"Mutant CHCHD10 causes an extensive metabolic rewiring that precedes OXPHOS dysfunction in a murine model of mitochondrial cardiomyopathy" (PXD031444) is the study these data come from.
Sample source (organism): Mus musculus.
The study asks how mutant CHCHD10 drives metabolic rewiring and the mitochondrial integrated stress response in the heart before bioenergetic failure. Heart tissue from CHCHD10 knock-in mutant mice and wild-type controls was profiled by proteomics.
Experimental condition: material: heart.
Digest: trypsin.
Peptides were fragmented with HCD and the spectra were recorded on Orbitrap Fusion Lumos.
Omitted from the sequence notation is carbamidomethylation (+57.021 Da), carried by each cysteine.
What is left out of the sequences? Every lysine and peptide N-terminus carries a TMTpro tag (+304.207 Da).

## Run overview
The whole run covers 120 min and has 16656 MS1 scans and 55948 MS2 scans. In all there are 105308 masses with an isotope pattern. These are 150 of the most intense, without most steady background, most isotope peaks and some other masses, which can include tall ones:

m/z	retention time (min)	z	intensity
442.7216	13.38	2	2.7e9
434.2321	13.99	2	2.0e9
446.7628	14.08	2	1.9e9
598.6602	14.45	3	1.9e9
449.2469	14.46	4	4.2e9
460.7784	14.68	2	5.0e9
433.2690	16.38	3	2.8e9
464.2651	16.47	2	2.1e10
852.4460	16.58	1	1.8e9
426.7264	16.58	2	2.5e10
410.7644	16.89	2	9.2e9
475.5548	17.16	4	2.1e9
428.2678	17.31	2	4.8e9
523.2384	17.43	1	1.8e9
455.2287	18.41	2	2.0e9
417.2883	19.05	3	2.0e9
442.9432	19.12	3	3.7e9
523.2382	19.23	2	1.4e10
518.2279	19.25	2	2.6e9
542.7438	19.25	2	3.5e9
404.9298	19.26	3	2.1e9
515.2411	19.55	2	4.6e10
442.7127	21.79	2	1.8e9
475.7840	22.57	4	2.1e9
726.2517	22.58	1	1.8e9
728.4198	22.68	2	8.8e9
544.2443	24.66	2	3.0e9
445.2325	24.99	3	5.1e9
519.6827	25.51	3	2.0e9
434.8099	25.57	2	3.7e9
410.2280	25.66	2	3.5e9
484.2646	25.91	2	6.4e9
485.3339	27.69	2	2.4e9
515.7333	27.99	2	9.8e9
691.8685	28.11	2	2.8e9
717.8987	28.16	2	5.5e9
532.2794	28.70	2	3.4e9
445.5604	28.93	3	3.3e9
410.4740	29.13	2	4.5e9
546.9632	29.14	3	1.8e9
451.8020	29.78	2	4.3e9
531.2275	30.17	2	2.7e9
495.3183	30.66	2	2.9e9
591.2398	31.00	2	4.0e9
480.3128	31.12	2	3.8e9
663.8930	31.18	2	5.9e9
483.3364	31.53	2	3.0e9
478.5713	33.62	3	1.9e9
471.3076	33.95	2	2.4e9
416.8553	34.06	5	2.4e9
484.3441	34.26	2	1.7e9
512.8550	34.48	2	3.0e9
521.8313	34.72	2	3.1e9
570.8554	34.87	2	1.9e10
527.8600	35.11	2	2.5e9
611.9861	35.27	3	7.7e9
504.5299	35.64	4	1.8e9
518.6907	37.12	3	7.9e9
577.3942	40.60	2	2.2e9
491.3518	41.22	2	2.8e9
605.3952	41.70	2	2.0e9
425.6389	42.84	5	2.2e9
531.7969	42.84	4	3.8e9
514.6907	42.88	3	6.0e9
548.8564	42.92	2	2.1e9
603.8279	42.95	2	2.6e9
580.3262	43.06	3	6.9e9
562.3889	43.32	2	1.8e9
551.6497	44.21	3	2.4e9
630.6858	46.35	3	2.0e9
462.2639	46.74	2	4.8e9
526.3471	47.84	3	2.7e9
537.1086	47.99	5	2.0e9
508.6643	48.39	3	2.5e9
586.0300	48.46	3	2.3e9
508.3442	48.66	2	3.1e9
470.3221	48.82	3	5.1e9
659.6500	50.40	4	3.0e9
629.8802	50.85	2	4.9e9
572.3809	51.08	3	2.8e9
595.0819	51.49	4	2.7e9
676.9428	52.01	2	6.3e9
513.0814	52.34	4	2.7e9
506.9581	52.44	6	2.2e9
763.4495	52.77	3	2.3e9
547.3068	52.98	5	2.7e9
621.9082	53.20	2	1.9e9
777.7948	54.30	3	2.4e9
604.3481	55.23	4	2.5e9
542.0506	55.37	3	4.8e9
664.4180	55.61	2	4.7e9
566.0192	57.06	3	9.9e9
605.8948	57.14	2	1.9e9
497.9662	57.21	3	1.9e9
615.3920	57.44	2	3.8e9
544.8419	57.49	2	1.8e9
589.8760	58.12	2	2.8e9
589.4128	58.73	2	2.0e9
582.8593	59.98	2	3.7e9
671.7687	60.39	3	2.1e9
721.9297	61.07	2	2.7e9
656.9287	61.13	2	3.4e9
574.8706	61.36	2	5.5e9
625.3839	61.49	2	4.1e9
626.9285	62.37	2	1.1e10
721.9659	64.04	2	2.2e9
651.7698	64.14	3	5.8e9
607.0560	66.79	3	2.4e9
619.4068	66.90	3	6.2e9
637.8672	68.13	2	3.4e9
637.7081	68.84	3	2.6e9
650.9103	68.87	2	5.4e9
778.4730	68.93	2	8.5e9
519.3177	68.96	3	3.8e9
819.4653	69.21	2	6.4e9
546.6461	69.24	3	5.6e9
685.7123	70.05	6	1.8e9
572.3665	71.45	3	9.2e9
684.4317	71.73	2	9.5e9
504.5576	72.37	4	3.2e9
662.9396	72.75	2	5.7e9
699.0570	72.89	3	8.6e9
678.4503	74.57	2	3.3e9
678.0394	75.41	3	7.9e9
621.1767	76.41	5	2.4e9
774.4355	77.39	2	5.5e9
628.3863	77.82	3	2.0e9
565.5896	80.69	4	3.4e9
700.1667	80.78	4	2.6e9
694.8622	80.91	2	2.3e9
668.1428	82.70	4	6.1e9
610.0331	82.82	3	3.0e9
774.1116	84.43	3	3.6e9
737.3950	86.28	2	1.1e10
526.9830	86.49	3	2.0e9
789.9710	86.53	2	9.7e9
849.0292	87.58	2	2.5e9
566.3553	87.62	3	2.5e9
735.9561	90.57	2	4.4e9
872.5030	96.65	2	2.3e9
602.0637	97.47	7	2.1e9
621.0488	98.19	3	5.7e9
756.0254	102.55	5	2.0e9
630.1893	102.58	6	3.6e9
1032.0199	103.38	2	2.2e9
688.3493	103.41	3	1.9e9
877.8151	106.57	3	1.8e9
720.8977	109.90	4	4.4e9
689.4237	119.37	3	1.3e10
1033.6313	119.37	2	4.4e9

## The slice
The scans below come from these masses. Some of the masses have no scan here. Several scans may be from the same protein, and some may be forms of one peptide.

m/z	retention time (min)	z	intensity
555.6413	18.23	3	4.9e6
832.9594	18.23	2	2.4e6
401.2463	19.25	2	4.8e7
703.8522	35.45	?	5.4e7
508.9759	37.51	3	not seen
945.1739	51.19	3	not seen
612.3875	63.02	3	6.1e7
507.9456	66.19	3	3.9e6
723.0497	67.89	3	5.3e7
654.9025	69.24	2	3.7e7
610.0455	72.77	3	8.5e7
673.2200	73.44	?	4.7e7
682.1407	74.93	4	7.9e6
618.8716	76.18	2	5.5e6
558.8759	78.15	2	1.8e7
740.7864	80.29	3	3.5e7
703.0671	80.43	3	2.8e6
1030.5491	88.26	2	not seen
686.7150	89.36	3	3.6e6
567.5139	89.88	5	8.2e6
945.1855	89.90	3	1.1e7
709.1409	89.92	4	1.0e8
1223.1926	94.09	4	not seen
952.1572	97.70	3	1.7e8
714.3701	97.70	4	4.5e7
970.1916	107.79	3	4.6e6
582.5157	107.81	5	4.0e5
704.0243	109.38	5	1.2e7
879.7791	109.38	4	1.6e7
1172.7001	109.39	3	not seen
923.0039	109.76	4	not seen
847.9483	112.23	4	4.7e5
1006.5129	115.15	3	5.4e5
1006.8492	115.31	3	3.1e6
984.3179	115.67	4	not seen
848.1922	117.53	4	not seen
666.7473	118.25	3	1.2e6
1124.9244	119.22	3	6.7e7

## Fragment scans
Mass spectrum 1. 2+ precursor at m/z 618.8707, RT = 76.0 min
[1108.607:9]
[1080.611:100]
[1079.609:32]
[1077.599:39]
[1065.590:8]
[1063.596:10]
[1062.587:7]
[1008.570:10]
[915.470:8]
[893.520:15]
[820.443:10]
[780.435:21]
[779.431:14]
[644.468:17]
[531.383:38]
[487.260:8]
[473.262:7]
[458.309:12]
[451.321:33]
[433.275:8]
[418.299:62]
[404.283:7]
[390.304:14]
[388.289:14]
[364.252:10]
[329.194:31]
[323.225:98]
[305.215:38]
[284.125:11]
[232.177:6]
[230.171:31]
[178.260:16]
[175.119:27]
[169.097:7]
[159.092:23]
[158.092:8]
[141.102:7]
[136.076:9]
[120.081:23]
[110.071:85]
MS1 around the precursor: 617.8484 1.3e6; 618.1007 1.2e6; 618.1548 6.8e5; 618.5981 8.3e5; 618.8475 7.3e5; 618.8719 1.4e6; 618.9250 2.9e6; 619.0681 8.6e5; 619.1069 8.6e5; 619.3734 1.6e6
Leading candidate: LMTEILGR (high, 90%)
Fragment assignments:
| m/z | ion |
|---|---|
| 175.119 | y1 |
| 458.309 | y4 |
| 418.299 | b1 |
| 779.431 | b4 |
| 158.092 | y1-NH3 |
| 390.304 | a1 |
| 305.215 | whole tag |

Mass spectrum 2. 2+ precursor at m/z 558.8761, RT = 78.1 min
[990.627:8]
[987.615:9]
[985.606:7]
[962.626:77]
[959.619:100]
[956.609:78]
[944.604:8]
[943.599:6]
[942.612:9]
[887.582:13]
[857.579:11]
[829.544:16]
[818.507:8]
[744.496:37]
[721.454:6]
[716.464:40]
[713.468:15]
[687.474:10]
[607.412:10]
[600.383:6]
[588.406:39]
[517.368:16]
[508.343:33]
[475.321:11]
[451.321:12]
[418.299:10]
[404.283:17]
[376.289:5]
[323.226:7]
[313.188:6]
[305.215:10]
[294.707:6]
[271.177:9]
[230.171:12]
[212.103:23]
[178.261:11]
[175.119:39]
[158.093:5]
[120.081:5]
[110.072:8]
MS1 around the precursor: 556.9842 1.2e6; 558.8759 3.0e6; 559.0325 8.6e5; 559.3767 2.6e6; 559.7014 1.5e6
Leading candidate: VLAQLLR (very high, 99%)
Fragment assignments:
| m/z | ion |
|---|---|
| 175.119 | y1 |
| 600.383 | y5 |
| 713.468 | y6 |
| 404.283 | b1 |
| 517.368 | b2 |
| 588.406 | b3 |
| 716.464 | b4 |
| 829.544 | b5 |
| 158.093 | y1-NH3 |
| 271.177 | y2-NH3 |
| 376.289 | a1 |
| 313.188 | int. LAQ |
| 305.215 | whole tag |
Further peaks fit a co-eluting peptide: IGIVGLPNVGK, 3+, precursor 559.03. Ions: y1 451.321, b2 475.321, y2 508.343, y3 607.412, b4 687.474, y4 721.454, b5 744.496, y5 818.507, b6 857.579

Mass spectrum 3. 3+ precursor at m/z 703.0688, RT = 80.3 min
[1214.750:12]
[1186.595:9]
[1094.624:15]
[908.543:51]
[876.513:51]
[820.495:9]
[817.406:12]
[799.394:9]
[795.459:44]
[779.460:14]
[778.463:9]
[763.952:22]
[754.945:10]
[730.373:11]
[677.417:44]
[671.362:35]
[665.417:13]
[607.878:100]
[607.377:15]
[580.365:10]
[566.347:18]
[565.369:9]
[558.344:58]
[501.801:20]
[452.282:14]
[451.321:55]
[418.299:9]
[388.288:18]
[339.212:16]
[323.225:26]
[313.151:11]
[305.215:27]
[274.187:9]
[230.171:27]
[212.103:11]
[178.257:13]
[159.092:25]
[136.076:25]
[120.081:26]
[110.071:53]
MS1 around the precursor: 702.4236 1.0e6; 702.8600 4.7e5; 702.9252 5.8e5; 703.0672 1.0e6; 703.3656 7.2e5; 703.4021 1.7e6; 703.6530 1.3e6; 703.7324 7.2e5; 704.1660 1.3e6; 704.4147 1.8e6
Leading candidate: FITEIWHPNVDK (very high, 99%)
Fragment assignments:
| m/z | ion |
|---|---|
| 451.321 | y1 |
| 566.347 | y2 |
| 665.417 | y3 |
| 779.460 | y4 |
| 876.513 | y5 |
| 452.282 | b1 |
| 565.369 | b2 |
| 795.459 | b4 |
| 908.543 | b5 |
| 1094.624 | b6 |
| 212.103 | int. PN |
| 110.071 | imm(H) |
| 120.081 | imm(F) |
| 159.092 | imm(W) |
| 305.215 | whole tag |

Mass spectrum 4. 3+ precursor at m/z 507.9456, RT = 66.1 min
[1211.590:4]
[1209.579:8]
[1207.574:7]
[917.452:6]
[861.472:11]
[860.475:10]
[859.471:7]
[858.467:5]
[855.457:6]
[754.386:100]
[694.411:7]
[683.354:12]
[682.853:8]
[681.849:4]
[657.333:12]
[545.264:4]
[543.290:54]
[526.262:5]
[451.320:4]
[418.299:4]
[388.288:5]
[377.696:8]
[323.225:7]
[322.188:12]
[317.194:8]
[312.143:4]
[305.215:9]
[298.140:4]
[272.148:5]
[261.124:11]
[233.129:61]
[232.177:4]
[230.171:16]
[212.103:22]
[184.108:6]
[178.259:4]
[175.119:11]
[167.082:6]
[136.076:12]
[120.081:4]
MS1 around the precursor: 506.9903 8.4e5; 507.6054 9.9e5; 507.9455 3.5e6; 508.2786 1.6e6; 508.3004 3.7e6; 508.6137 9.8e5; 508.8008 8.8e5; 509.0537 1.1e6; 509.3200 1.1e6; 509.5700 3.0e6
Leading candidate: unknown

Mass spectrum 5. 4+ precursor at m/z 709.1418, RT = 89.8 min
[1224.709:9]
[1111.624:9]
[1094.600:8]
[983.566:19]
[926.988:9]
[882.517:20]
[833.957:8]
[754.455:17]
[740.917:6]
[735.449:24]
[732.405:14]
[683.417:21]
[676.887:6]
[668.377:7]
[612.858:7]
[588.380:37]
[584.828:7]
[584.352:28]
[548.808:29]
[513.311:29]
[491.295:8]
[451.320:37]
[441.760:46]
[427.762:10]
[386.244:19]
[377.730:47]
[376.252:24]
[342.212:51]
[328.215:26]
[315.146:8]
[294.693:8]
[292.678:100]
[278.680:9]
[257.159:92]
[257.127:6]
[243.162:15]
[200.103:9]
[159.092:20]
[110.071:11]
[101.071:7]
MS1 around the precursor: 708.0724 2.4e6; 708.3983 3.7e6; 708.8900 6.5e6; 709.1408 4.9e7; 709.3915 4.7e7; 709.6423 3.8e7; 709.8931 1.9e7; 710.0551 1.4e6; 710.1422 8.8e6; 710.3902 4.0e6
Leading candidate: AHAVAQVDAWQQLQTFFHK (very high, 99%)
Fragment assignments:
| m/z | ion |
|---|---|
| 451.320 | y1 |
| 588.380 | y2 |
| 294.693 | y2^2 |
| 735.449 | y3 |
| 983.566 | y5 |
| 1111.624 | y6 |
| 1224.709 | y7 |
| 612.858 | y7^2 |
| 676.887 | y8^2 |
| 740.917 | y9^2 |
| 833.957 | y10^2 |
| 926.988 | y12^2 |
| 376.252 | b1 |
| 513.311 | b2 |
| 257.159 | b2^2 |
| 584.352 | b3 |
| 292.678 | b3^2 |
| 683.417 | b4 |
| 342.212 | b4^2 |
| 754.455 | b5 |
| 377.730 | b5^2 |
| 882.517 | b6 |
| 441.760 | b6^2 |
| 491.295 | b7^2 |
| 548.808 | b8^2 |
| 1094.600 | y6-NH3 |
| 668.377 | y8-NH3^2 |
| 732.405 | y9-NH3^2 |
| 200.103 | int. AQ |
| 257.127 | int. QQ |
| 315.146 | int. WQ |
| 101.071 | imm(Q) |
| 110.071 | imm(H) |
| 159.092 | imm(W) |

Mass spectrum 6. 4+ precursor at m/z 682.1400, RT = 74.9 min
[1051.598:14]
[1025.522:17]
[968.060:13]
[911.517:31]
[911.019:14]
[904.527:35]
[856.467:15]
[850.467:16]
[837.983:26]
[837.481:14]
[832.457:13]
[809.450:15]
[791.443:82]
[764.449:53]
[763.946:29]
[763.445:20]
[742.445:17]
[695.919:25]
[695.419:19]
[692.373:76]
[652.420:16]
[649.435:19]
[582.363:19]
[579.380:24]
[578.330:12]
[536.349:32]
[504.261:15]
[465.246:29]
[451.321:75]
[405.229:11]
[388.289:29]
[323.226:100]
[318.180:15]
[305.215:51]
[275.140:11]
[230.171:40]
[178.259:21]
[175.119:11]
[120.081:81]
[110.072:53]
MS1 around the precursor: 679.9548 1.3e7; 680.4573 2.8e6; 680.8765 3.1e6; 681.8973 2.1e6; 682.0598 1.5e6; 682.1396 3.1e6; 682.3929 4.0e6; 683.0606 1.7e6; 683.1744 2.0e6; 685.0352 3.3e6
Leading candidate: DLPELALDTPRAPQLVGQ(deam)FIAR (moderate, 70%)
Fragment assignments:
| m/z | ion |
|---|---|
| 175.119 | y1 |
| 318.180 | y5^2 |
| 692.373 | y6 |
| 791.443 | y7 |
| 904.527 | y8 |
| 120.081 | imm(F) |
| 305.215 | whole tag |

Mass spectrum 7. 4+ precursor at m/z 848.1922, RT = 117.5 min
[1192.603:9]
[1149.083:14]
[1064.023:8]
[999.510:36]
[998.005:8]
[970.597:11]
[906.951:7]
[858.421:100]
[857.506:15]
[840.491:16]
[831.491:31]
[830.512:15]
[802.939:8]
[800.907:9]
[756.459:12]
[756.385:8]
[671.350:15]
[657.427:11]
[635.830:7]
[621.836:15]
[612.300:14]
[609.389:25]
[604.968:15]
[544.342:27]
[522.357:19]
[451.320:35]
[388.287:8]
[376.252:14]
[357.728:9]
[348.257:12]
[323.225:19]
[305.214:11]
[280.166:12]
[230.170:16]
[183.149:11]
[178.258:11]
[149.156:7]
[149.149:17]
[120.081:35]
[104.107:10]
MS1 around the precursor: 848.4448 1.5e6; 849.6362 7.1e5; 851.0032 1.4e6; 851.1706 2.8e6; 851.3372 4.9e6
Leading candidate: APALGGSFSGLEPMGLLWAM(ox)EPERPLWR picked at isotope +1 (very low, 35%) or APALGGSFSGLEPM(ox)GLLWAMEPERPLWR picked at isotope +1 (very low, 20%) or APALGGSFSGLEPMGLLWAMEPERPLW(ox)R picked at isotope +1 (very low, 10%) or APALGGSFSGLEPMGLLW(ox)AMEPERPLWR picked at isotope +1 (very low, 10%)
Localization is not certain.
Fragment assignments (first sequence):
| m/z | ion |
|---|---|
| 999.510 | y16^2 |
| 1064.023 | y17^2 |
| 1149.083 | y19^2 |
| 1192.603 | y20^2 |
| 376.252 | b1 |
| 544.342 | b3 |
| 657.427 | b4 |
| 840.491 | b7-H2O |
| 348.257 | a1 |
| 120.081 | imm(F) |
| 305.214 | whole tag |

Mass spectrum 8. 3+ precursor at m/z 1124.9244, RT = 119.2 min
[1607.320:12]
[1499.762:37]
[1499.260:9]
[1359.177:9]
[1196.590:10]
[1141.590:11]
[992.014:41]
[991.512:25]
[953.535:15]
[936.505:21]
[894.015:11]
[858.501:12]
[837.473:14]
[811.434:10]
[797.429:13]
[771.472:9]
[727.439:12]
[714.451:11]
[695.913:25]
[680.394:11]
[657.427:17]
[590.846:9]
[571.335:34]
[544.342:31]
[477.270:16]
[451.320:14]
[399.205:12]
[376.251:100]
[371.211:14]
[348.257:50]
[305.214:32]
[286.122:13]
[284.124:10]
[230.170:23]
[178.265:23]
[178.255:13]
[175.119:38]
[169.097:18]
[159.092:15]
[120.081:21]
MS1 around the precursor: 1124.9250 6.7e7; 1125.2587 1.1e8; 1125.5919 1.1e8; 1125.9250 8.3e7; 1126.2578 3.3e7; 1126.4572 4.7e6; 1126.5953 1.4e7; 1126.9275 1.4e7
Leading candidate: APALGGSFSGLEPMGLLWAMEPERPLWR (high, 90%)
Fragment assignments:
| m/z | ion |
|---|---|
| 175.119 | y1 |
| 571.335 | y4 |
| 727.439 | y5 |
| 953.535 | y7 |
| 477.270 | y7^2 |
| 991.512 | y16^2 |
| 1499.260 | y27^2 |
| 376.251 | b1 |
| 544.342 | b3 |
| 657.427 | b4 |
| 714.451 | b5 |
| 771.472 | b6 |
| 858.501 | b7 |
| 936.505 | y7-NH3 |
| 1196.590 | y9-NH3 |
| 348.257 | a1 |
| 169.097 | int. PA |
| 286.122 | int. PMG |
| 371.211 | int. LWA |
| 399.205 | int. PMGL |
| 120.081 | imm(F) |
| 159.092 | imm(W) |
| 305.214 | whole tag |
| 992.014 | y16^2 M+1 |

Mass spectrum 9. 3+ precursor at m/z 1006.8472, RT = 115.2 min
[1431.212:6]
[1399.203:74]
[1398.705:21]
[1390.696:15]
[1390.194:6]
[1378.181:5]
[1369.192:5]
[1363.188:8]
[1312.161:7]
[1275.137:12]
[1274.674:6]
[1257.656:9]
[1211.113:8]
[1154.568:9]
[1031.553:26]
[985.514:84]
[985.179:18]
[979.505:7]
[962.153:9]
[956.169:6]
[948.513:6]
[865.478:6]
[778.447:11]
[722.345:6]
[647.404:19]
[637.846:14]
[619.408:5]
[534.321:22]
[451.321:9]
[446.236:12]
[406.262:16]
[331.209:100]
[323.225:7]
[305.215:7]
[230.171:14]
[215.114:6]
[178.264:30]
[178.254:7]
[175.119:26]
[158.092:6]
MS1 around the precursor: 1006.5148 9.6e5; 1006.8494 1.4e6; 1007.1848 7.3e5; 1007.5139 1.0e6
Leading candidate: TQLMSM(ox)LMMNLESRPVIFEDVGR picked at isotope +1 (moderate, 75%) or TQLMSM(ox)LMMN(deam)LESRPVIFEDVGR (very low, 5%)
The 1 Da shift has two readings: isotope or deamidation.
Fragment assignments (first sequence):
| m/z | ion |
|---|---|
| 175.119 | y1 |
| 331.209 | y3 |
| 446.236 | y4 |
| 722.345 | y6 |
| 1031.553 | y9 |
| 1274.674 | y11 |
| 637.846 | y11^2 |
| 406.262 | b1 |
| 534.321 | b2 |
| 647.404 | b3 |
| 778.447 | b4 |
| 865.478 | b5 |
| 158.092 | y1-NH3 |
| 215.114 | y2-NH3 |
| 1257.656 | y11-NH3 |
| 948.513 | b6-CH4SO |
| 619.408 | a3 |
| 985.179 | prec-CH4SO^3 |
| 305.215 | whole tag |
| 985.514 | prec-CH4SO^3 M+1 |

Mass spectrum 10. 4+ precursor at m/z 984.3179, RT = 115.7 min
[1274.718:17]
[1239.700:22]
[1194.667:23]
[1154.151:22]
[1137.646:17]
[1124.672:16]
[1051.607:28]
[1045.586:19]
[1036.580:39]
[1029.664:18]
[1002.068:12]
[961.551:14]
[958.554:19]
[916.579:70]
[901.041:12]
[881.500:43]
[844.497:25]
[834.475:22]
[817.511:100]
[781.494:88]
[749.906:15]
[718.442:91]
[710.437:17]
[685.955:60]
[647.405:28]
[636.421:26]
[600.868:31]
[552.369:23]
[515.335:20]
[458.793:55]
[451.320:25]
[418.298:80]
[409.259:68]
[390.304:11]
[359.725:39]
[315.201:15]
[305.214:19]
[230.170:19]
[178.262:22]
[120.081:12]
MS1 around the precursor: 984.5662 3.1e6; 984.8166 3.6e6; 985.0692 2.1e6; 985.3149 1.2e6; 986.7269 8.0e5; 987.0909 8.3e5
Leading candidate: GITAAVVINGSVAAVGNTISYKDETIPPVSLLR (high, 85%)
Fragment assignments:
| m/z | ion |
|---|---|
| 781.494 | y7 |
| 1124.672 | y10 |
| 1239.700 | y11 |
| 961.551 | y14^2 |
| 1154.151 | y18^2 |
| 1274.718 | y21^2 |
| 647.405 | b4 |
| 718.442 | b5 |
| 817.511 | b6 |
| 916.579 | b7 |
| 1029.664 | b8 |
| 1194.667 | y19-H2O^2 |
| 305.214 | whole tag |

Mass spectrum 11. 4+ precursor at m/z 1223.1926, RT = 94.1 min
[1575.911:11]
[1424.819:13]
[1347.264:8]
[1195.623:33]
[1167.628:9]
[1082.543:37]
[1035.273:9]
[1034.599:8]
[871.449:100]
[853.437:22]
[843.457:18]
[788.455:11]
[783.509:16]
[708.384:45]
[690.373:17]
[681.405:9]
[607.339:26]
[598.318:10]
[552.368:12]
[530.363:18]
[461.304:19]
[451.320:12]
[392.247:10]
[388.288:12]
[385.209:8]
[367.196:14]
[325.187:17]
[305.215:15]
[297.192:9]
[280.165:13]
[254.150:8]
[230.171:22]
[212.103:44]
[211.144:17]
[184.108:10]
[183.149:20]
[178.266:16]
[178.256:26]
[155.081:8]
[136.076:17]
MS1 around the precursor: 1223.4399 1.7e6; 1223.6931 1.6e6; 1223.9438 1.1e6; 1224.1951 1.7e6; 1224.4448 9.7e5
Leading candidate: SSGATYPNIPLSSPLPGVPKPIFATVDGQEKFETK (high, 90%)
Fragment assignments:
| m/z | ion |
|---|---|
| 451.320 | y1 |
| 552.368 | y2 |
| 681.405 | y3 |
| 392.247 | b1 |
| 607.339 | b4 |
| 708.384 | b5 |
| 871.449 | b6 |
| 1082.543 | b8 |
| 1195.623 | b9 |
| 690.373 | b5-H2O |
| 853.437 | b6-H2O |
| 843.457 | a6 |
| 1167.628 | a9 |
| 155.081 | int. PG |
| 183.149 | int. IP-CO |
| 184.108 | int. PN-CO |
| 211.144 | int. IP |
| 212.103 | int. PN |
| 254.150 | int. PGV |
| 325.187 | int. PNI |
| 385.209 | int. PLSS |
| 530.363 | int. PK |
| 783.509 | int. PGVPK |
| 136.076 | imm(Y) |
| 305.215 | whole tag |

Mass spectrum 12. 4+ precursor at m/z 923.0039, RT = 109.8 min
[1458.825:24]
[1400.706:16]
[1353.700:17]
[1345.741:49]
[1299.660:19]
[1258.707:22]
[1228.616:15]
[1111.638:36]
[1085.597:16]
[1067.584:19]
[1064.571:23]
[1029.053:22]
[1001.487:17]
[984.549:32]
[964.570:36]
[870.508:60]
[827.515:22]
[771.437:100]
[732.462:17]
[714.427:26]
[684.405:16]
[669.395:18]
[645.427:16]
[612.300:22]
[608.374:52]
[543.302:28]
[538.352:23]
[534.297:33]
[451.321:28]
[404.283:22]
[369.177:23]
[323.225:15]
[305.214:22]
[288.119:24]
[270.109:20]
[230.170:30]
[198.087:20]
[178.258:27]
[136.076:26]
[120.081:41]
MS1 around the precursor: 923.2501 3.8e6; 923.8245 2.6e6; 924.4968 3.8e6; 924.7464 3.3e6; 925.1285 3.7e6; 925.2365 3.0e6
Leading candidate: VGFYVNTFQSIAGLEENFHKEMSK picked at isotope +1 (very high, 98%)
Fragment assignments:
| m/z | ion |
|---|---|
| 451.321 | y1 |
| 538.352 | y2 |
| 669.395 | y3 |
| 684.405 | y6^2 |
| 1029.053 | y12^2 |
| 1064.571 | y13^2 |
| 404.283 | b1 |
| 608.374 | b3 |
| 771.437 | b4 |
| 870.508 | b5 |
| 984.549 | b6 |
| 1085.597 | b7 |
| 1067.584 | b7-H2O |
| 120.081 | imm(F) |
| 136.076 | imm(Y) |
| 305.214 | whole tag |

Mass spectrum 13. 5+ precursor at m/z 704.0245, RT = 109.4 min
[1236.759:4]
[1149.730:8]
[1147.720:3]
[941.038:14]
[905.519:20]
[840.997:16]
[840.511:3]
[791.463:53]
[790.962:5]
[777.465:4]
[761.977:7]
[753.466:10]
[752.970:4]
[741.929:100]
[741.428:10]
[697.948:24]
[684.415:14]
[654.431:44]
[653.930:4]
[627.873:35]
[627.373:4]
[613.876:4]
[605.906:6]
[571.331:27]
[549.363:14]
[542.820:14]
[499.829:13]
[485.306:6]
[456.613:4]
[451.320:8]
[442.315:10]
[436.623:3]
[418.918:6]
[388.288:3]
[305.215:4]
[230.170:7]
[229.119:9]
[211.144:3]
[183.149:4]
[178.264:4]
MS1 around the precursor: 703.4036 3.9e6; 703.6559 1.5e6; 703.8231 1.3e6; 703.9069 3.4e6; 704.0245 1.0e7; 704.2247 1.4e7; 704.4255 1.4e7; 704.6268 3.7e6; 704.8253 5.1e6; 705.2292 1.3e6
Leading candidate: MTKDGLLDVVEALQSPLVDKK (very high, 99%)
Fragment assignments:
| m/z | ion |
|---|---|
| 451.320 | y1 |
| 442.315 | y2^2 |
| 499.829 | y3^2 |
| 549.363 | y4^2 |
| 605.906 | y5^2 |
| 654.431 | y6^2 |
| 436.623 | y6^3 |
| 697.948 | y7^2 |
| 761.977 | y8^2 |
| 485.306 | b3^2 |
| 542.820 | b4^2 |
| 571.331 | b5^2 |
| 627.873 | b6^2 |
| 684.415 | b7^2 |
| 741.929 | b8^2 |
| 791.463 | b9^2 |
| 840.997 | b10^2 |
| 905.519 | b11^2 |
| 941.038 | b12^2 |
| 752.970 | y8-H2O^2 |
| 753.466 | y8-NH3^2 |
| 183.149 | int. PL-CO |
| 211.144 | int. PL |
| 229.119 | int. LD |
| 305.215 | whole tag |

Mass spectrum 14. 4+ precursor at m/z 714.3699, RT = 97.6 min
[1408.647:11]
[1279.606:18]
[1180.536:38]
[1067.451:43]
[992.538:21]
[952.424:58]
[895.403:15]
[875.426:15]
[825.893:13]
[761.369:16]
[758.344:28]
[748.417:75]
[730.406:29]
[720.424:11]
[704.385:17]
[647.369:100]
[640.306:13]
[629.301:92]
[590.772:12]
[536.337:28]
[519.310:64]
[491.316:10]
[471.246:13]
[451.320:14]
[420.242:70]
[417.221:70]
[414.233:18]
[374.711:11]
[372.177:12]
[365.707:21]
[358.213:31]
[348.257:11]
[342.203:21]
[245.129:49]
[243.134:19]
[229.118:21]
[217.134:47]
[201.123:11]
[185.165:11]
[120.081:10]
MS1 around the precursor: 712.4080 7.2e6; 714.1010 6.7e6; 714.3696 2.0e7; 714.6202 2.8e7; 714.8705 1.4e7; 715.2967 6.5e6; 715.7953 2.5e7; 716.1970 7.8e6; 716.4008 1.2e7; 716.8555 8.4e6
Leading candidate: DVQTPFLVELEVLDGHEPDGGQR (very high, 99%)
Fragment assignments:
| m/z | ion |
|---|---|
| 417.221 | y4 |
| 629.301 | y6 |
| 758.344 | y7 |
| 895.403 | y8 |
| 952.424 | y9 |
| 1067.451 | y10 |
| 1180.536 | y11 |
| 590.772 | y11^2 |
| 1279.606 | y12 |
| 640.306 | y12^2 |
| 1408.647 | y13 |
| 761.369 | y14^2 |
| 825.893 | y15^2 |
| 875.426 | y16^2 |
| 420.242 | b1 |
| 519.310 | b2 |
| 647.369 | b3 |
| 748.417 | b4 |
| 992.538 | b6 |
| 730.406 | b4-H2O |
| 491.316 | a2 |
| 720.424 | a4 |
| 201.123 | int. VE-CO |
| 217.134 | int. PF-CO |
| 229.118 | int. VE |
| 243.134 | int. EL |
| 245.129 | int. PF |
| 342.203 | int. LVE |
| 358.213 | int. PFL |
| 372.177 | int. ELE |
| 471.246 | int. VELE |
| 120.081 | imm(F) |

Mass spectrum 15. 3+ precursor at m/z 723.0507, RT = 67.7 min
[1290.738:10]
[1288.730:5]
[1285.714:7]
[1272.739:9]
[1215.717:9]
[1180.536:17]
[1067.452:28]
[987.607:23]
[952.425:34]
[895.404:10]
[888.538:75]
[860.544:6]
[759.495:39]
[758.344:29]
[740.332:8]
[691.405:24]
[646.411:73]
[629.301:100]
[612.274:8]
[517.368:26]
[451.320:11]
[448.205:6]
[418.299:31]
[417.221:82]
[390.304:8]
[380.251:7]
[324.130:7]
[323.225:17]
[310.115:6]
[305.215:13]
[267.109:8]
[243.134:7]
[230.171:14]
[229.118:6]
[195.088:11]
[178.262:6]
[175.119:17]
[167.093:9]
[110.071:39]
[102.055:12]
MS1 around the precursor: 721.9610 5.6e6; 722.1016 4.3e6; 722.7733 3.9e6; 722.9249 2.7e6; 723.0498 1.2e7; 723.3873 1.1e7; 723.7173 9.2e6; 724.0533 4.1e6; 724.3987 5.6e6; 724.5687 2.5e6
Compared with scan 14, this peptide measures about 687.32 Da lighter. Shared peaks include scan 14's y4, y6, y7, y8, y9, y10 and y11.
Leading candidate: LVELEVLDGHEPDGGQR (very high, 99%)
Fragment assignments:
| m/z | ion |
|---|---|
| 175.119 | y1 |
| 417.221 | y4 |
| 629.301 | y6 |
| 758.344 | y7 |
| 895.404 | y8 |
| 448.205 | y8^2 |
| 952.425 | y9 |
| 1067.452 | y10 |
| 1180.536 | y11 |
| 418.299 | b1 |
| 517.368 | b2 |
| 646.411 | b3 |
| 759.495 | b4 |
| 888.538 | b5 |
| 987.607 | b6 |
| 1215.717 | b8 |
| 1272.739 | b9 |
| 612.274 | y6-NH3 |
| 740.332 | y7-H2O |
| 390.304 | a1 |
| 860.544 | a5 |
| 167.093 | int. GH-CO |
| 195.088 | int. GH |
| 229.118 | int. VE |
| 243.134 | int. EL |
| 267.109 | int. HE |
| 310.115 | int. DGH |
| 324.130 | int. GHE |
| 102.055 | imm(E) |
| 110.071 | imm(H) |
| 305.215 | whole tag |

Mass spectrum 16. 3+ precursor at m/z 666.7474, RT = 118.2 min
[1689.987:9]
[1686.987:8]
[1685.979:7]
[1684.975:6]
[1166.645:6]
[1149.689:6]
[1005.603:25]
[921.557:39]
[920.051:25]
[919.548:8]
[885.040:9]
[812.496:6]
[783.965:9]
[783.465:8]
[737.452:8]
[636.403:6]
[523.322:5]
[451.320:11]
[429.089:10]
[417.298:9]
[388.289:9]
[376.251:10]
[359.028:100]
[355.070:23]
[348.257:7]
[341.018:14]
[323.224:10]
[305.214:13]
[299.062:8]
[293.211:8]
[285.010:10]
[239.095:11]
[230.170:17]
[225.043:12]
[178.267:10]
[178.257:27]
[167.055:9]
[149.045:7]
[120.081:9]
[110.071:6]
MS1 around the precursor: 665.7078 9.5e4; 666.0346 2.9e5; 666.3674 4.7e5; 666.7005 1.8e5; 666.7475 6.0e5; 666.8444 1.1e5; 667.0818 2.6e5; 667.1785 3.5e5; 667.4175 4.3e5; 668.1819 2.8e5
Leading candidate: AFLTLAEDILRK (very high, 99%)
Fragment assignments:
| m/z | ion |
|---|---|
| 451.320 | y1 |
| 417.298 | y4^2 |
| 376.251 | b1 |
| 523.322 | b2 |
| 636.403 | b3 |
| 737.452 | b4 |
| 348.257 | a1 |
| 120.081 | imm(F) |
| 305.214 | whole tag |

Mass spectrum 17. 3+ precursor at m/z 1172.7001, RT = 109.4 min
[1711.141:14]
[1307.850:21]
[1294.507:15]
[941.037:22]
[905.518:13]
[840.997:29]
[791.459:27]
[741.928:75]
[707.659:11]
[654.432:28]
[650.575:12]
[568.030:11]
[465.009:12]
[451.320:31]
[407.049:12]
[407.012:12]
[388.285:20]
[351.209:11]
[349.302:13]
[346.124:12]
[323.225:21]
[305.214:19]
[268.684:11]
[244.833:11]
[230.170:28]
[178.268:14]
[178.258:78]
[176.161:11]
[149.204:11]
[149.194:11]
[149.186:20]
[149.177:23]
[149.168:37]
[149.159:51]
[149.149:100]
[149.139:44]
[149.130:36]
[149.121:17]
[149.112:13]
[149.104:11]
The same neutral mass as scan 13, in a different charge state and at about the same time. Shared peaks include scan 13's b8^2, b9^2, b10^2, b11^2, b12^2, y1 and y6^2.
Leading candidate: MTKDGLLDVVEALQSPLVDKK (high, 90%)
Fragment assignments:
| m/z | ion |
|---|---|
| 451.320 | y1 |
| 1307.850 | y6 |
| 654.432 | y6^2 |
| 741.928 | b8^2 |
| 791.459 | b9^2 |
| 840.997 | b10^2 |
| 905.518 | b11^2 |
| 941.037 | b12^2 |
| 305.214 | whole tag |

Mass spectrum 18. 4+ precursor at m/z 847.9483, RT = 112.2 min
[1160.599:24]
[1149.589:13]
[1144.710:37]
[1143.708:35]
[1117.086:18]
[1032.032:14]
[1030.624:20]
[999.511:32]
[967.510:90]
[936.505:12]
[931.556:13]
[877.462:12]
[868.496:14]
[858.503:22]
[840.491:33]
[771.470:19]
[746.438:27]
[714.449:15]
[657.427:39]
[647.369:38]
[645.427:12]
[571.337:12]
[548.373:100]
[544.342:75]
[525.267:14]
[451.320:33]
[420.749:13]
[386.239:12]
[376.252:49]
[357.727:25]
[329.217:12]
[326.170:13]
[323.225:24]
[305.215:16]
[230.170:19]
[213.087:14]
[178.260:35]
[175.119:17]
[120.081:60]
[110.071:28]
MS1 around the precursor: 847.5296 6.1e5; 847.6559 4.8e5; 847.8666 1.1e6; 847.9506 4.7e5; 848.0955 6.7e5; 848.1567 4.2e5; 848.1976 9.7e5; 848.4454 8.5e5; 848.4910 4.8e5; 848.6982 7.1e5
Compared with scan 8, this peptide measures about 16.01 Da heavier. Recurring here: that scan's b1, b3, b4, b5, b6, b7, y1 and y4. Moved by the same mass, divided by the ion's charge: scan 8's y16^2 to 999.511.
Leading candidate: APALGGSFSGLEPM(ox)GLLWAMEPERPLWR (moderate, 80%) or APALGGSFSGLEPMGLLWAM(ox)EPERPLWR (very low, 10%)
Localization is not certain.
Fragment assignments (first sequence):
| m/z | ion |
|---|---|
| 175.119 | y1 |
| 571.337 | y4 |
| 877.462 | y14^2 |
| 999.511 | y16^2 |
| 376.252 | b1 |
| 544.342 | b3 |
| 657.427 | b4 |
| 714.449 | b5 |
| 771.470 | b6 |
| 858.503 | b7 |
| 936.505 | y7-NH3 |
| 967.510 | y16-CH4SO^2 |
| 840.491 | b7-H2O |
| 120.081 | imm(F) |
| 305.215 | whole tag |

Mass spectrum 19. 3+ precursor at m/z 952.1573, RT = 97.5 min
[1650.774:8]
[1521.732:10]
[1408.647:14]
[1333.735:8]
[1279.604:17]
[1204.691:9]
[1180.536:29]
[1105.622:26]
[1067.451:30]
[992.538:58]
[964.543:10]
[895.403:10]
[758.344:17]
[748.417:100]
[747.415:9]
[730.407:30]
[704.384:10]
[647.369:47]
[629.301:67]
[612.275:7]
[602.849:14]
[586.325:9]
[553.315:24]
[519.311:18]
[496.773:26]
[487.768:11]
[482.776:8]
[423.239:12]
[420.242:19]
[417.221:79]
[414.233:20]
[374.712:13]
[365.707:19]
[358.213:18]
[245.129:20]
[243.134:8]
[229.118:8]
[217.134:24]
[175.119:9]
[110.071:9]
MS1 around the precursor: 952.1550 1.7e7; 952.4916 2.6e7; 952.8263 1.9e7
The same neutral mass as scan 14, at another charge and at about the same time. Recurring here: that scan's y4, y6, y7, y8, y10, y11, y12 and y13.
Leading candidate: DVQTPFLVELEVLDGHEPDGGQR (very high, 99%)
Fragment assignments:
| m/z | ion |
|---|---|
| 175.119 | y1 |
| 417.221 | y4 |
| 629.301 | y6 |
| 758.344 | y7 |
| 895.403 | y8 |
| 1067.451 | y10 |
| 1180.536 | y11 |
| 1279.604 | y12 |
| 1408.647 | y13 |
| 1521.732 | y14 |
| 1650.774 | y15 |
| 420.242 | b1 |
| 519.311 | b2 |
| 647.369 | b3 |
| 748.417 | b4 |
| 992.538 | b6 |
| 1105.622 | b7 |
| 1204.691 | b8 |
| 1333.735 | b9 |
| 612.275 | y6-NH3 |
| 730.407 | b4-H2O |
| 964.543 | a6 |
| 217.134 | int. PF-CO |
| 229.118 | int. VE |
| 243.134 | int. EL |
| 245.129 | int. PF |
| 358.213 | int. PFL |
| 586.325 | int. PFLVE |
| 110.071 | imm(H) |

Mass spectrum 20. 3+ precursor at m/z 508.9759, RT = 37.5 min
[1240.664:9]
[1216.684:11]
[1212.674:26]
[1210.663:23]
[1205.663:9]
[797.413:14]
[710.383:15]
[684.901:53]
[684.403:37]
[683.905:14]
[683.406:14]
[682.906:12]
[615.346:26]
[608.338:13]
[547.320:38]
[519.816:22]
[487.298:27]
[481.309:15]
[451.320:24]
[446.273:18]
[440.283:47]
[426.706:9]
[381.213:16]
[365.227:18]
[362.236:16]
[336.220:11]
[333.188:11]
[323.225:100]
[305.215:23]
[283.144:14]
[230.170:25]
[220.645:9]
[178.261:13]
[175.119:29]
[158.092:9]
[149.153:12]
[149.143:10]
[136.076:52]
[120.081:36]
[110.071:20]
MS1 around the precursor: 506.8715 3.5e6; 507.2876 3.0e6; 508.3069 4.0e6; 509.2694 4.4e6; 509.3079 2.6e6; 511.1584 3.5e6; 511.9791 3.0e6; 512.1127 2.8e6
Leading candidate: WKDIQAR (high, 85%)
Fragment assignments:
| m/z | ion |
|---|---|
| 175.119 | y1 |
| 487.298 | y4 |
| 519.816 | b3^2 |
| 158.092 | y1-NH3 |
| 305.215 | whole tag |

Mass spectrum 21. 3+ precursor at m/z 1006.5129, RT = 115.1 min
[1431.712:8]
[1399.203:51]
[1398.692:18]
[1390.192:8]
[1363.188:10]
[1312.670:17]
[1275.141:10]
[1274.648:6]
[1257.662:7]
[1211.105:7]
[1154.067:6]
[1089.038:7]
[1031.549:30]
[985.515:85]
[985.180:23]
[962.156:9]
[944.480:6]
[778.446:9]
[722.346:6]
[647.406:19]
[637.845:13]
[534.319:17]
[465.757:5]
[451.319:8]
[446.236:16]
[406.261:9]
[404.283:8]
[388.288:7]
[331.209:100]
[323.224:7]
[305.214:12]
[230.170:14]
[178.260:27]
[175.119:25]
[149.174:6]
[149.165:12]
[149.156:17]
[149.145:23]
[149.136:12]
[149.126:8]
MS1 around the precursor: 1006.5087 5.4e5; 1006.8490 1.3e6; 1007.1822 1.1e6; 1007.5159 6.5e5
Leading candidate: TQLMSM(ox)LMMNLESRPVIFEDVGR (low, 45%) or TQLMSMLM(ox)MNLESRPVIFEDVGR (very low, 25%) or TQLMSMLMM(ox)NLESRPVIFEDVGR (very low, 20%)
Localization is not certain.
Fragment assignments (first sequence):
| m/z | ion |
|---|---|
| 175.119 | y1 |
| 331.209 | y3 |
| 446.236 | y4 |
| 722.346 | y6 |
| 1031.549 | y9 |
| 637.845 | y11^2 |
| 406.261 | b1 |
| 534.319 | b2 |
| 647.406 | b3 |
| 778.446 | b4 |
| 1257.662 | y11-NH3 |
| 985.180 | prec-CH4SO^3 |
| 305.214 | whole tag |

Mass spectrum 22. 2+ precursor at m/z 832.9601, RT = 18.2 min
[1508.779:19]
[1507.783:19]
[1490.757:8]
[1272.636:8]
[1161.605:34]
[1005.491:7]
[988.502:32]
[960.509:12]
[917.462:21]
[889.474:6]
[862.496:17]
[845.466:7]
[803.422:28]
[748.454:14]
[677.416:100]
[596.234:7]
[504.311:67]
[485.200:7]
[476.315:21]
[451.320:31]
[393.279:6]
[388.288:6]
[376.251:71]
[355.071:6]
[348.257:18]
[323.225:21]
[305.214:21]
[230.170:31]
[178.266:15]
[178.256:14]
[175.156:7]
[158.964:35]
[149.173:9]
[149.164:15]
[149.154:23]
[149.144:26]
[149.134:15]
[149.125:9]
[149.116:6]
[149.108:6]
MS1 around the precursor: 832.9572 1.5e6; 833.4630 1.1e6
Leading candidate: AQPSDNAPEK (very high, 99%)
Fragment assignments:
| m/z | ion |
|---|---|
| 451.320 | y1 |
| 677.416 | y3 |
| 748.454 | y4 |
| 862.496 | y5 |
| 1161.605 | y8 |
| 376.251 | b1 |
| 504.311 | b2 |
| 803.422 | b5 |
| 917.462 | b6 |
| 988.502 | b7 |
| 845.466 | y5-NH3 |
| 1272.636 | y9-NH3 |
| 348.257 | a1 |
| 476.315 | a2 |
| 889.474 | a6 |
| 960.509 | a7 |
| 485.200 | int. PSDNA |
| 305.214 | whole tag |

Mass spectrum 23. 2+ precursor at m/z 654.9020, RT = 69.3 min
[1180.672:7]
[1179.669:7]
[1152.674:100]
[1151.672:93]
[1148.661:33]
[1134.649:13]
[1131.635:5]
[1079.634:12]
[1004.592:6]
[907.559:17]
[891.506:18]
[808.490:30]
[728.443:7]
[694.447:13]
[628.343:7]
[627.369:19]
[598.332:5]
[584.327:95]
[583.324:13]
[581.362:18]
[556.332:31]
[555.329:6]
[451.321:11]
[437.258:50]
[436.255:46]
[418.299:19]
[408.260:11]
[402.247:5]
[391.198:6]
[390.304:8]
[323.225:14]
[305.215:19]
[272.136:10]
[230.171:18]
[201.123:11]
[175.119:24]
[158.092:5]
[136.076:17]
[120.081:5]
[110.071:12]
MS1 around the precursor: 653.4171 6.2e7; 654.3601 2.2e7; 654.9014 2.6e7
Leading candidate: LYLNVLNR (very high, 99%)
Fragment assignments:
| m/z | ion |
|---|---|
| 175.119 | y1 |
| 402.247 | y3 |
| 728.443 | y6 |
| 891.506 | y7 |
| 418.299 | b1 |
| 581.362 | b2 |
| 694.447 | b3 |
| 808.490 | b4 |
| 907.559 | b5 |
| 158.092 | y1-NH3 |
| 272.136 | y2-NH3 |
| 598.332 | y5-NH3 |
| 390.304 | a1 |
| 391.198 | int. YLN |
| 136.076 | imm(Y) |
| 305.215 | whole tag |

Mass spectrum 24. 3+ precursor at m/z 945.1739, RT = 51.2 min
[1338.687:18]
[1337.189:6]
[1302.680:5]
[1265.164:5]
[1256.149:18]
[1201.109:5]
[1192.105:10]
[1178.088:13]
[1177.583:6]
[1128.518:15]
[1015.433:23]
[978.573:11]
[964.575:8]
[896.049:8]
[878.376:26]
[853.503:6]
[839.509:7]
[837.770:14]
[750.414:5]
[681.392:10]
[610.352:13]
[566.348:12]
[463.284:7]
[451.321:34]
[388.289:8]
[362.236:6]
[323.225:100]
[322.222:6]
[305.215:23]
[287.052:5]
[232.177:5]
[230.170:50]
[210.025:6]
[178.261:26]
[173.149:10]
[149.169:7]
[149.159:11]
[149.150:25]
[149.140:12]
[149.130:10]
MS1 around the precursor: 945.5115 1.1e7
Leading candidate: no confident match

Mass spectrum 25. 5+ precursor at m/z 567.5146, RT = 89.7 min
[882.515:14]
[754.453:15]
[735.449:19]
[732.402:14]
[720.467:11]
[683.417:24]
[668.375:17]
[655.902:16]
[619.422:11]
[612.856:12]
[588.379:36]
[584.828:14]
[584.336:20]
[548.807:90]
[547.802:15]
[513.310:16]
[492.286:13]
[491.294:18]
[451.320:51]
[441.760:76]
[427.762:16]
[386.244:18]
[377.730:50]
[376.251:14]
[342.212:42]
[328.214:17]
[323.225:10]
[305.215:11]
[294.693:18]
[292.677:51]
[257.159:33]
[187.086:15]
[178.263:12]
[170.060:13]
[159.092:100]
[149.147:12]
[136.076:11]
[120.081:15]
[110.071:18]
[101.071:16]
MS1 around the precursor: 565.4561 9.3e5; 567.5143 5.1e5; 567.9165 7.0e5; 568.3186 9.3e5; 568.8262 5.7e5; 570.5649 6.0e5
The same neutral mass as scan 5, in a different charge state and at about the same time. Recurring here: that scan's b6^2, b7^2, b8^2, y1, y2, y2^2, y3 and y7^2.
Leading candidate: AHAVAQVDAWQQLQTFFHK (very high, 99%)
Fragment assignments:
| m/z | ion |
|---|---|
| 451.320 | y1 |
| 588.379 | y2 |
| 294.693 | y2^2 |
| 735.449 | y3 |
| 492.286 | y5^2 |
| 612.856 | y7^2 |
| 376.251 | b1 |
| 513.310 | b2 |
| 257.159 | b2^2 |
| 292.677 | b3^2 |
| 683.417 | b4 |
| 342.212 | b4^2 |
| 754.453 | b5 |
| 377.730 | b5^2 |
| 882.515 | b6 |
| 441.760 | b6^2 |
| 491.294 | b7^2 |
| 548.807 | b8^2 |
| 547.802 | y6-NH3^2 |
| 668.375 | y8-NH3^2 |
| 101.071 | imm(Q) |
| 110.071 | imm(H) |
| 120.081 | imm(F) |
| 159.092 | imm(W) |
| 305.215 | whole tag |

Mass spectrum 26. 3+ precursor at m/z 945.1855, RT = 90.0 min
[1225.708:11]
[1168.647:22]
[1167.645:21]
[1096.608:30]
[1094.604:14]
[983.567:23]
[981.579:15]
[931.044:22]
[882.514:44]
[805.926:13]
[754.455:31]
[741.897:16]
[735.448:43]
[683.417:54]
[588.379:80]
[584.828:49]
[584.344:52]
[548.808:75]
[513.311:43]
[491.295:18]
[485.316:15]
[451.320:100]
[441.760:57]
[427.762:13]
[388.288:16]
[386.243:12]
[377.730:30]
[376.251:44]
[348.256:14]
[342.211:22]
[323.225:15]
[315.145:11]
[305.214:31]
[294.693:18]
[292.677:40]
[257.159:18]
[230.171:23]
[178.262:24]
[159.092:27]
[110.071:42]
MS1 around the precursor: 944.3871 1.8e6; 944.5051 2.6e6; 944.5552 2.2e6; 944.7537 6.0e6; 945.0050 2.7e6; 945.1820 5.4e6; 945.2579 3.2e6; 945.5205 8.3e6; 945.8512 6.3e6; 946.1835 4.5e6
Same neutral mass as scan 25, in a different charge state and at about the same time. Recurring here: scan 25's b6, b6^2, b7^2, b8^2, y1, y2, y2^2 and y3.
Leading candidate: AHAVAQVDAWQQLQTFFHK (very high, 98%)
Fragment assignments:
| m/z | ion |
|---|---|
| 451.320 | y1 |
| 588.379 | y2 |
| 294.693 | y2^2 |
| 735.448 | y3 |
| 983.567 | y5 |
| 376.251 | b1 |
| 513.311 | b2 |
| 257.159 | b2^2 |
| 584.344 | b3 |
| 292.677 | b3^2 |
| 683.417 | b4 |
| 342.211 | b4^2 |
| 754.455 | b5 |
| 377.730 | b5^2 |
| 882.514 | b6 |
| 441.760 | b6^2 |
| 981.579 | b7 |
| 491.295 | b7^2 |
| 1096.608 | b8 |
| 548.808 | b8^2 |
| 1167.645 | b9 |
| 1094.604 | y6-NH3 |
| 348.256 | a1 |
| 485.316 | a2 |
| 315.145 | int. WQ |
| 110.071 | imm(H) |
| 159.092 | imm(W) |
| 305.214 | whole tag |
| 1168.647 | b9 M+1 |

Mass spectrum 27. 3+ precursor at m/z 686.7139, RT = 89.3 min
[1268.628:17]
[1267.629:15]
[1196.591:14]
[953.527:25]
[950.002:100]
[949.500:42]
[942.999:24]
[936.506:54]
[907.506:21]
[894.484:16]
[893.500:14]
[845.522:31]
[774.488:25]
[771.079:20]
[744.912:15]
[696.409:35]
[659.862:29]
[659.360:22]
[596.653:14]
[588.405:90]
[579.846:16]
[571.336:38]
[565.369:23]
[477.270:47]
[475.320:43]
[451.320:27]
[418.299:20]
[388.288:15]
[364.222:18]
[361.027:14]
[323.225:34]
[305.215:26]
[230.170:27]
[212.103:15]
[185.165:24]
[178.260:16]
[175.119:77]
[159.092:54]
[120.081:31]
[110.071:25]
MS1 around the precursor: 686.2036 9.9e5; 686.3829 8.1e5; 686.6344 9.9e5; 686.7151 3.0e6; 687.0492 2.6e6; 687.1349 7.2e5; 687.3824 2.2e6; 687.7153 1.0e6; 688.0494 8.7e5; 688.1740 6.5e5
Relative to scan 8, this peptide measures about 1314.63 Da lighter. Recurring here: scan 8's y1, y4, y7 and y7^2.
Leading candidate: GLLWAMEPERPLWR (very high, 99%)
Fragment assignments:
| m/z | ion |
|---|---|
| 175.119 | y1 |
| 571.336 | y4 |
| 364.222 | y5^2 |
| 953.527 | y7 |
| 477.270 | y7^2 |
| 475.320 | b2 |
| 588.405 | b3 |
| 774.488 | b4 |
| 845.522 | b5 |
| 936.506 | y7-NH3 |
| 1196.591 | y9-NH3 |
| 1267.629 | y10-NH3 |
| 159.092 | imm(W) |
| 305.215 | whole tag |
| 1268.628 | y10-NH3 M+1 |

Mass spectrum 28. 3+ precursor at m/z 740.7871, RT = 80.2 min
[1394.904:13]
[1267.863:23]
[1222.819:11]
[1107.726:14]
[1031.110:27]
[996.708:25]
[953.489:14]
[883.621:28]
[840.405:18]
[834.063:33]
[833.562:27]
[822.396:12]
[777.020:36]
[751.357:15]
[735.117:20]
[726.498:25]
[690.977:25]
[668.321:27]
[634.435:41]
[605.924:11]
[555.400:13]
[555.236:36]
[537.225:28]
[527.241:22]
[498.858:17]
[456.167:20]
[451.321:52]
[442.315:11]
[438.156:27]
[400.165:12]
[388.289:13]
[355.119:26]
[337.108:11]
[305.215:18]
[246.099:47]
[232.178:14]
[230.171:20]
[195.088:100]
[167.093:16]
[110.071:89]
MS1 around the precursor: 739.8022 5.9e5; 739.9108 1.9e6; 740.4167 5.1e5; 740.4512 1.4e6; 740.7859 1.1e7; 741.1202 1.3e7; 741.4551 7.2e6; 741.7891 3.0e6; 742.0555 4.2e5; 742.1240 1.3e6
Leading candidate: M(ox)SETLQLIKTK (low, 50%) or M(ox)SETLQLITKK (very low, 5%)
The peaks leave doubt about the order of one residue pair.
Fragment assignments (first sequence):
| m/z | ion |
|---|---|
| 451.321 | y1 |
| 605.924 | y5^2 |
| 726.498 | y7^2 |
| 777.020 | y8^2 |
| 668.321 | b3 |
| 751.357 | b4-H2O |
| 735.117 | prec-NH3^3 |
| 305.215 | whole tag |

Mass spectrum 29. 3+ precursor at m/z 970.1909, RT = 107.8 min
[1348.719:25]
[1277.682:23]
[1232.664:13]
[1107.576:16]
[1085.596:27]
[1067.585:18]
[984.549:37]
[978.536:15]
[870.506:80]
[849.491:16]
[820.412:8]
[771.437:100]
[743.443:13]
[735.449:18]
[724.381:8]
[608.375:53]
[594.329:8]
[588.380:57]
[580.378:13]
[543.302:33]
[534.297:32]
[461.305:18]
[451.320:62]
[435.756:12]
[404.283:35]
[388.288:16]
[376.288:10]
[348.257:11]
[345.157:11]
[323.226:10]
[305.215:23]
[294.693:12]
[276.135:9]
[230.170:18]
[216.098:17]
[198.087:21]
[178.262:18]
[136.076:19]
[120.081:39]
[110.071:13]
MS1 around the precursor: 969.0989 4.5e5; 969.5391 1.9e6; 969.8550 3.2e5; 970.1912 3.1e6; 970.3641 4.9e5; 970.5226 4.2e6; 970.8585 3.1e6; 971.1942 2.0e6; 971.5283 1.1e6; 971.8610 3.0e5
Leading candidate: VGFYVNTFQSIAGLEENFHK (very high, 99%)
Fragment assignments:
| m/z | ion |
|---|---|
| 451.320 | y1 |
| 588.380 | y2 |
| 294.693 | y2^2 |
| 735.449 | y3 |
| 849.491 | y4 |
| 978.536 | y5 |
| 1107.576 | y6 |
| 1277.682 | y8 |
| 1348.719 | y9 |
| 404.283 | b1 |
| 461.305 | b2 |
| 608.375 | b3 |
| 771.437 | b4 |
| 870.506 | b5 |
| 984.549 | b6 |
| 1085.596 | b7 |
| 1232.664 | b8 |
| 1067.585 | b7-H2O |
| 376.288 | a1 |
| 580.378 | a3 |
| 743.443 | a4 |
| 198.087 | int. NT-H2O |
| 216.098 | int. NT |
| 276.135 | int. FQ |
| 110.071 | imm(H) |
| 120.081 | imm(F) |
| 136.076 | imm(Y) |
| 305.215 | whole tag |

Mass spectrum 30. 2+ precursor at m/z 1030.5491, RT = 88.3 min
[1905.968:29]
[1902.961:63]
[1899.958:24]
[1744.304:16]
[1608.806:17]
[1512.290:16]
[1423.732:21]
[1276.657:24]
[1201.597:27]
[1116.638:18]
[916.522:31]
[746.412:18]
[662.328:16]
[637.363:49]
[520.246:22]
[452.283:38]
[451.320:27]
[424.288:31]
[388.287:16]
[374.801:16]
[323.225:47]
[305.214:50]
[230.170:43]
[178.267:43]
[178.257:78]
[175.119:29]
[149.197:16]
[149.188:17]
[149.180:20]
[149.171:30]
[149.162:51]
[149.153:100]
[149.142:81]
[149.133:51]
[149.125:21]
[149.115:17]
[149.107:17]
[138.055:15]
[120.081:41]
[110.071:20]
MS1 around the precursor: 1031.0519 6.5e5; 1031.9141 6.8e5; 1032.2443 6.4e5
Leading candidate: FGQFCTVGILINSGSR (very high, 99%)
Fragment assignments:
| m/z | ion |
|---|---|
| 175.119 | y1 |
| 520.246 | y5 |
| 746.412 | y7 |
| 916.522 | y9 |
| 1116.638 | y11 |
| 1276.657 | y12 |
| 1423.732 | y13 |
| 1608.806 | y15 |
| 452.283 | b1 |
| 637.363 | b3 |
| 1201.597 | b8 |
| 424.288 | a1 |
| 120.081 | imm(F) |
| 305.214 | whole tag |

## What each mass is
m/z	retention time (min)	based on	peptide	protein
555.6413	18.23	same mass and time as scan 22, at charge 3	AQPSDNAPEK	Bin1
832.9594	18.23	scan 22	AQPSDNAPEK	Bin1
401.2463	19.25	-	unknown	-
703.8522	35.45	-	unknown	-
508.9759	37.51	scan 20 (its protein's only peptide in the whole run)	WKDIQAR	Ncstn (rests on one peptide)
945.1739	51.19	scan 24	unknown	-
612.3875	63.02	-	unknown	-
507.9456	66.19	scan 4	unknown	-
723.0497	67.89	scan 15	LVELEVLDGHEPDGGQR	Acot2
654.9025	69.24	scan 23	LYLNVLNR	Pmpca
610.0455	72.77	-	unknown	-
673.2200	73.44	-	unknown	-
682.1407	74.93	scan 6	DLPELALDTPRAPQLVGQ(deam)FIAR (uncertain)	Pdcd4, if the peptide is right
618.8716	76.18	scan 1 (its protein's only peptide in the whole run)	LMTEILGR	Nudt21 (rests on one peptide)
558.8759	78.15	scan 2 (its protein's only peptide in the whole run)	VLAQLLR	Pcsk1n (rests on one peptide)
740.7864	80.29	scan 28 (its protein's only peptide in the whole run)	M(ox)SETLQLIKTK (only a guess)	Irf9, if the peptide is right (rests on one peptide)
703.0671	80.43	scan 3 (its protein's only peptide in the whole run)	FITEIWHPNVDK	Ube2g1 (rests on one peptide)
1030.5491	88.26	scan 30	FGQFCTVGILINSGSR	Pmpca
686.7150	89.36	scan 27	GLLWAMEPERPLWR	Acot2
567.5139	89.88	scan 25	AHAVAQVDAWQQLQTFFHK	Acot2
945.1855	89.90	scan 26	AHAVAQVDAWQQLQTFFHK	Acot2
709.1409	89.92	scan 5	AHAVAQVDAWQQLQTFFHK	Acot2
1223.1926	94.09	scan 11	SSGATYPNIPLSSPLPGVPKPIFATVDGQEKFETK	Pmpca
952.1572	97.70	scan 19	DVQTPFLVELEVLDGHEPDGGQR	Acot2
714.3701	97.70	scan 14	DVQTPFLVELEVLDGHEPDGGQR	Acot2
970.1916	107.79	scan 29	VGFYVNTFQSIAGLEENFHK	Bin1
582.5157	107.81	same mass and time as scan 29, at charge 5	VGFYVNTFQSIAGLEENFHK	Bin1
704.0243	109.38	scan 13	MTKDGLLDVVEALQSPLVDKK	Acot2
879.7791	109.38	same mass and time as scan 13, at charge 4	MTKDGLLDVVEALQSPLVDKK	Acot2
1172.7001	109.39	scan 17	MTKDGLLDVVEALQSPLVDKK	Acot2
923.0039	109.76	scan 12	VGFYVNTFQSIAGLEENFHKEMSK picked at isotope +1	Bin1
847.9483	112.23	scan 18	APALGGSFSGLEPM(ox)GLLWAMEPERPLWR (site uncertain)	Acot2
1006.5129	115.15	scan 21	TQLMSM(ox)LMMNLESRPVIFEDVGR (site uncertain)	Pmpca
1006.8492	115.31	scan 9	TQLMSM(ox)LMMNLESRPVIFEDVGR picked at isotope +1 (uncertain)	Pmpca, if the peptide is right
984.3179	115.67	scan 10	GITAAVVINGSVAAVGNTISYKDETIPPVSLLR	Acot2
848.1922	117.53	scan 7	APALGGSFSGLEPMGLLWAM(ox)EPERPLWR picked at isotope +1 (only a guess)	Acot2, if the peptide is right
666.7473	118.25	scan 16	AFLTLAEDILRK	Rab10
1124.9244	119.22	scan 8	APALGGSFSGLEPMGLLWAMEPERPLWR	Acot2

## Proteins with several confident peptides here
- Scans 5, 8, 10, 13, 14, 15, 17, 18, 19, 25, 26 and 27: 7 peptides of Acyl-coenzyme A thioesterase 2, mitochondrial (Acot2, Q9QYR9). These scans cover residues 106-133, 138-160, 288-320, 325-345 and 429-447 of its 453 residues. Scan 7 may belong here too.
- Scans 11, 21, 23 and 30: 4 peptides of Mitochondrial-processing peptidase subunit alpha (Pmpca, Q9DC61). These scans cover residues 33-67, 83-98, 362-369 and 428-450 of its 524 residues. Scan 9 may belong here too.
- Scans 12, 22 and 29: 3 peptides of Myc box-dependent-interacting protein 1 (Bin1, O08539). These scans cover residues 235-258 and 283-292 of its 588 residues.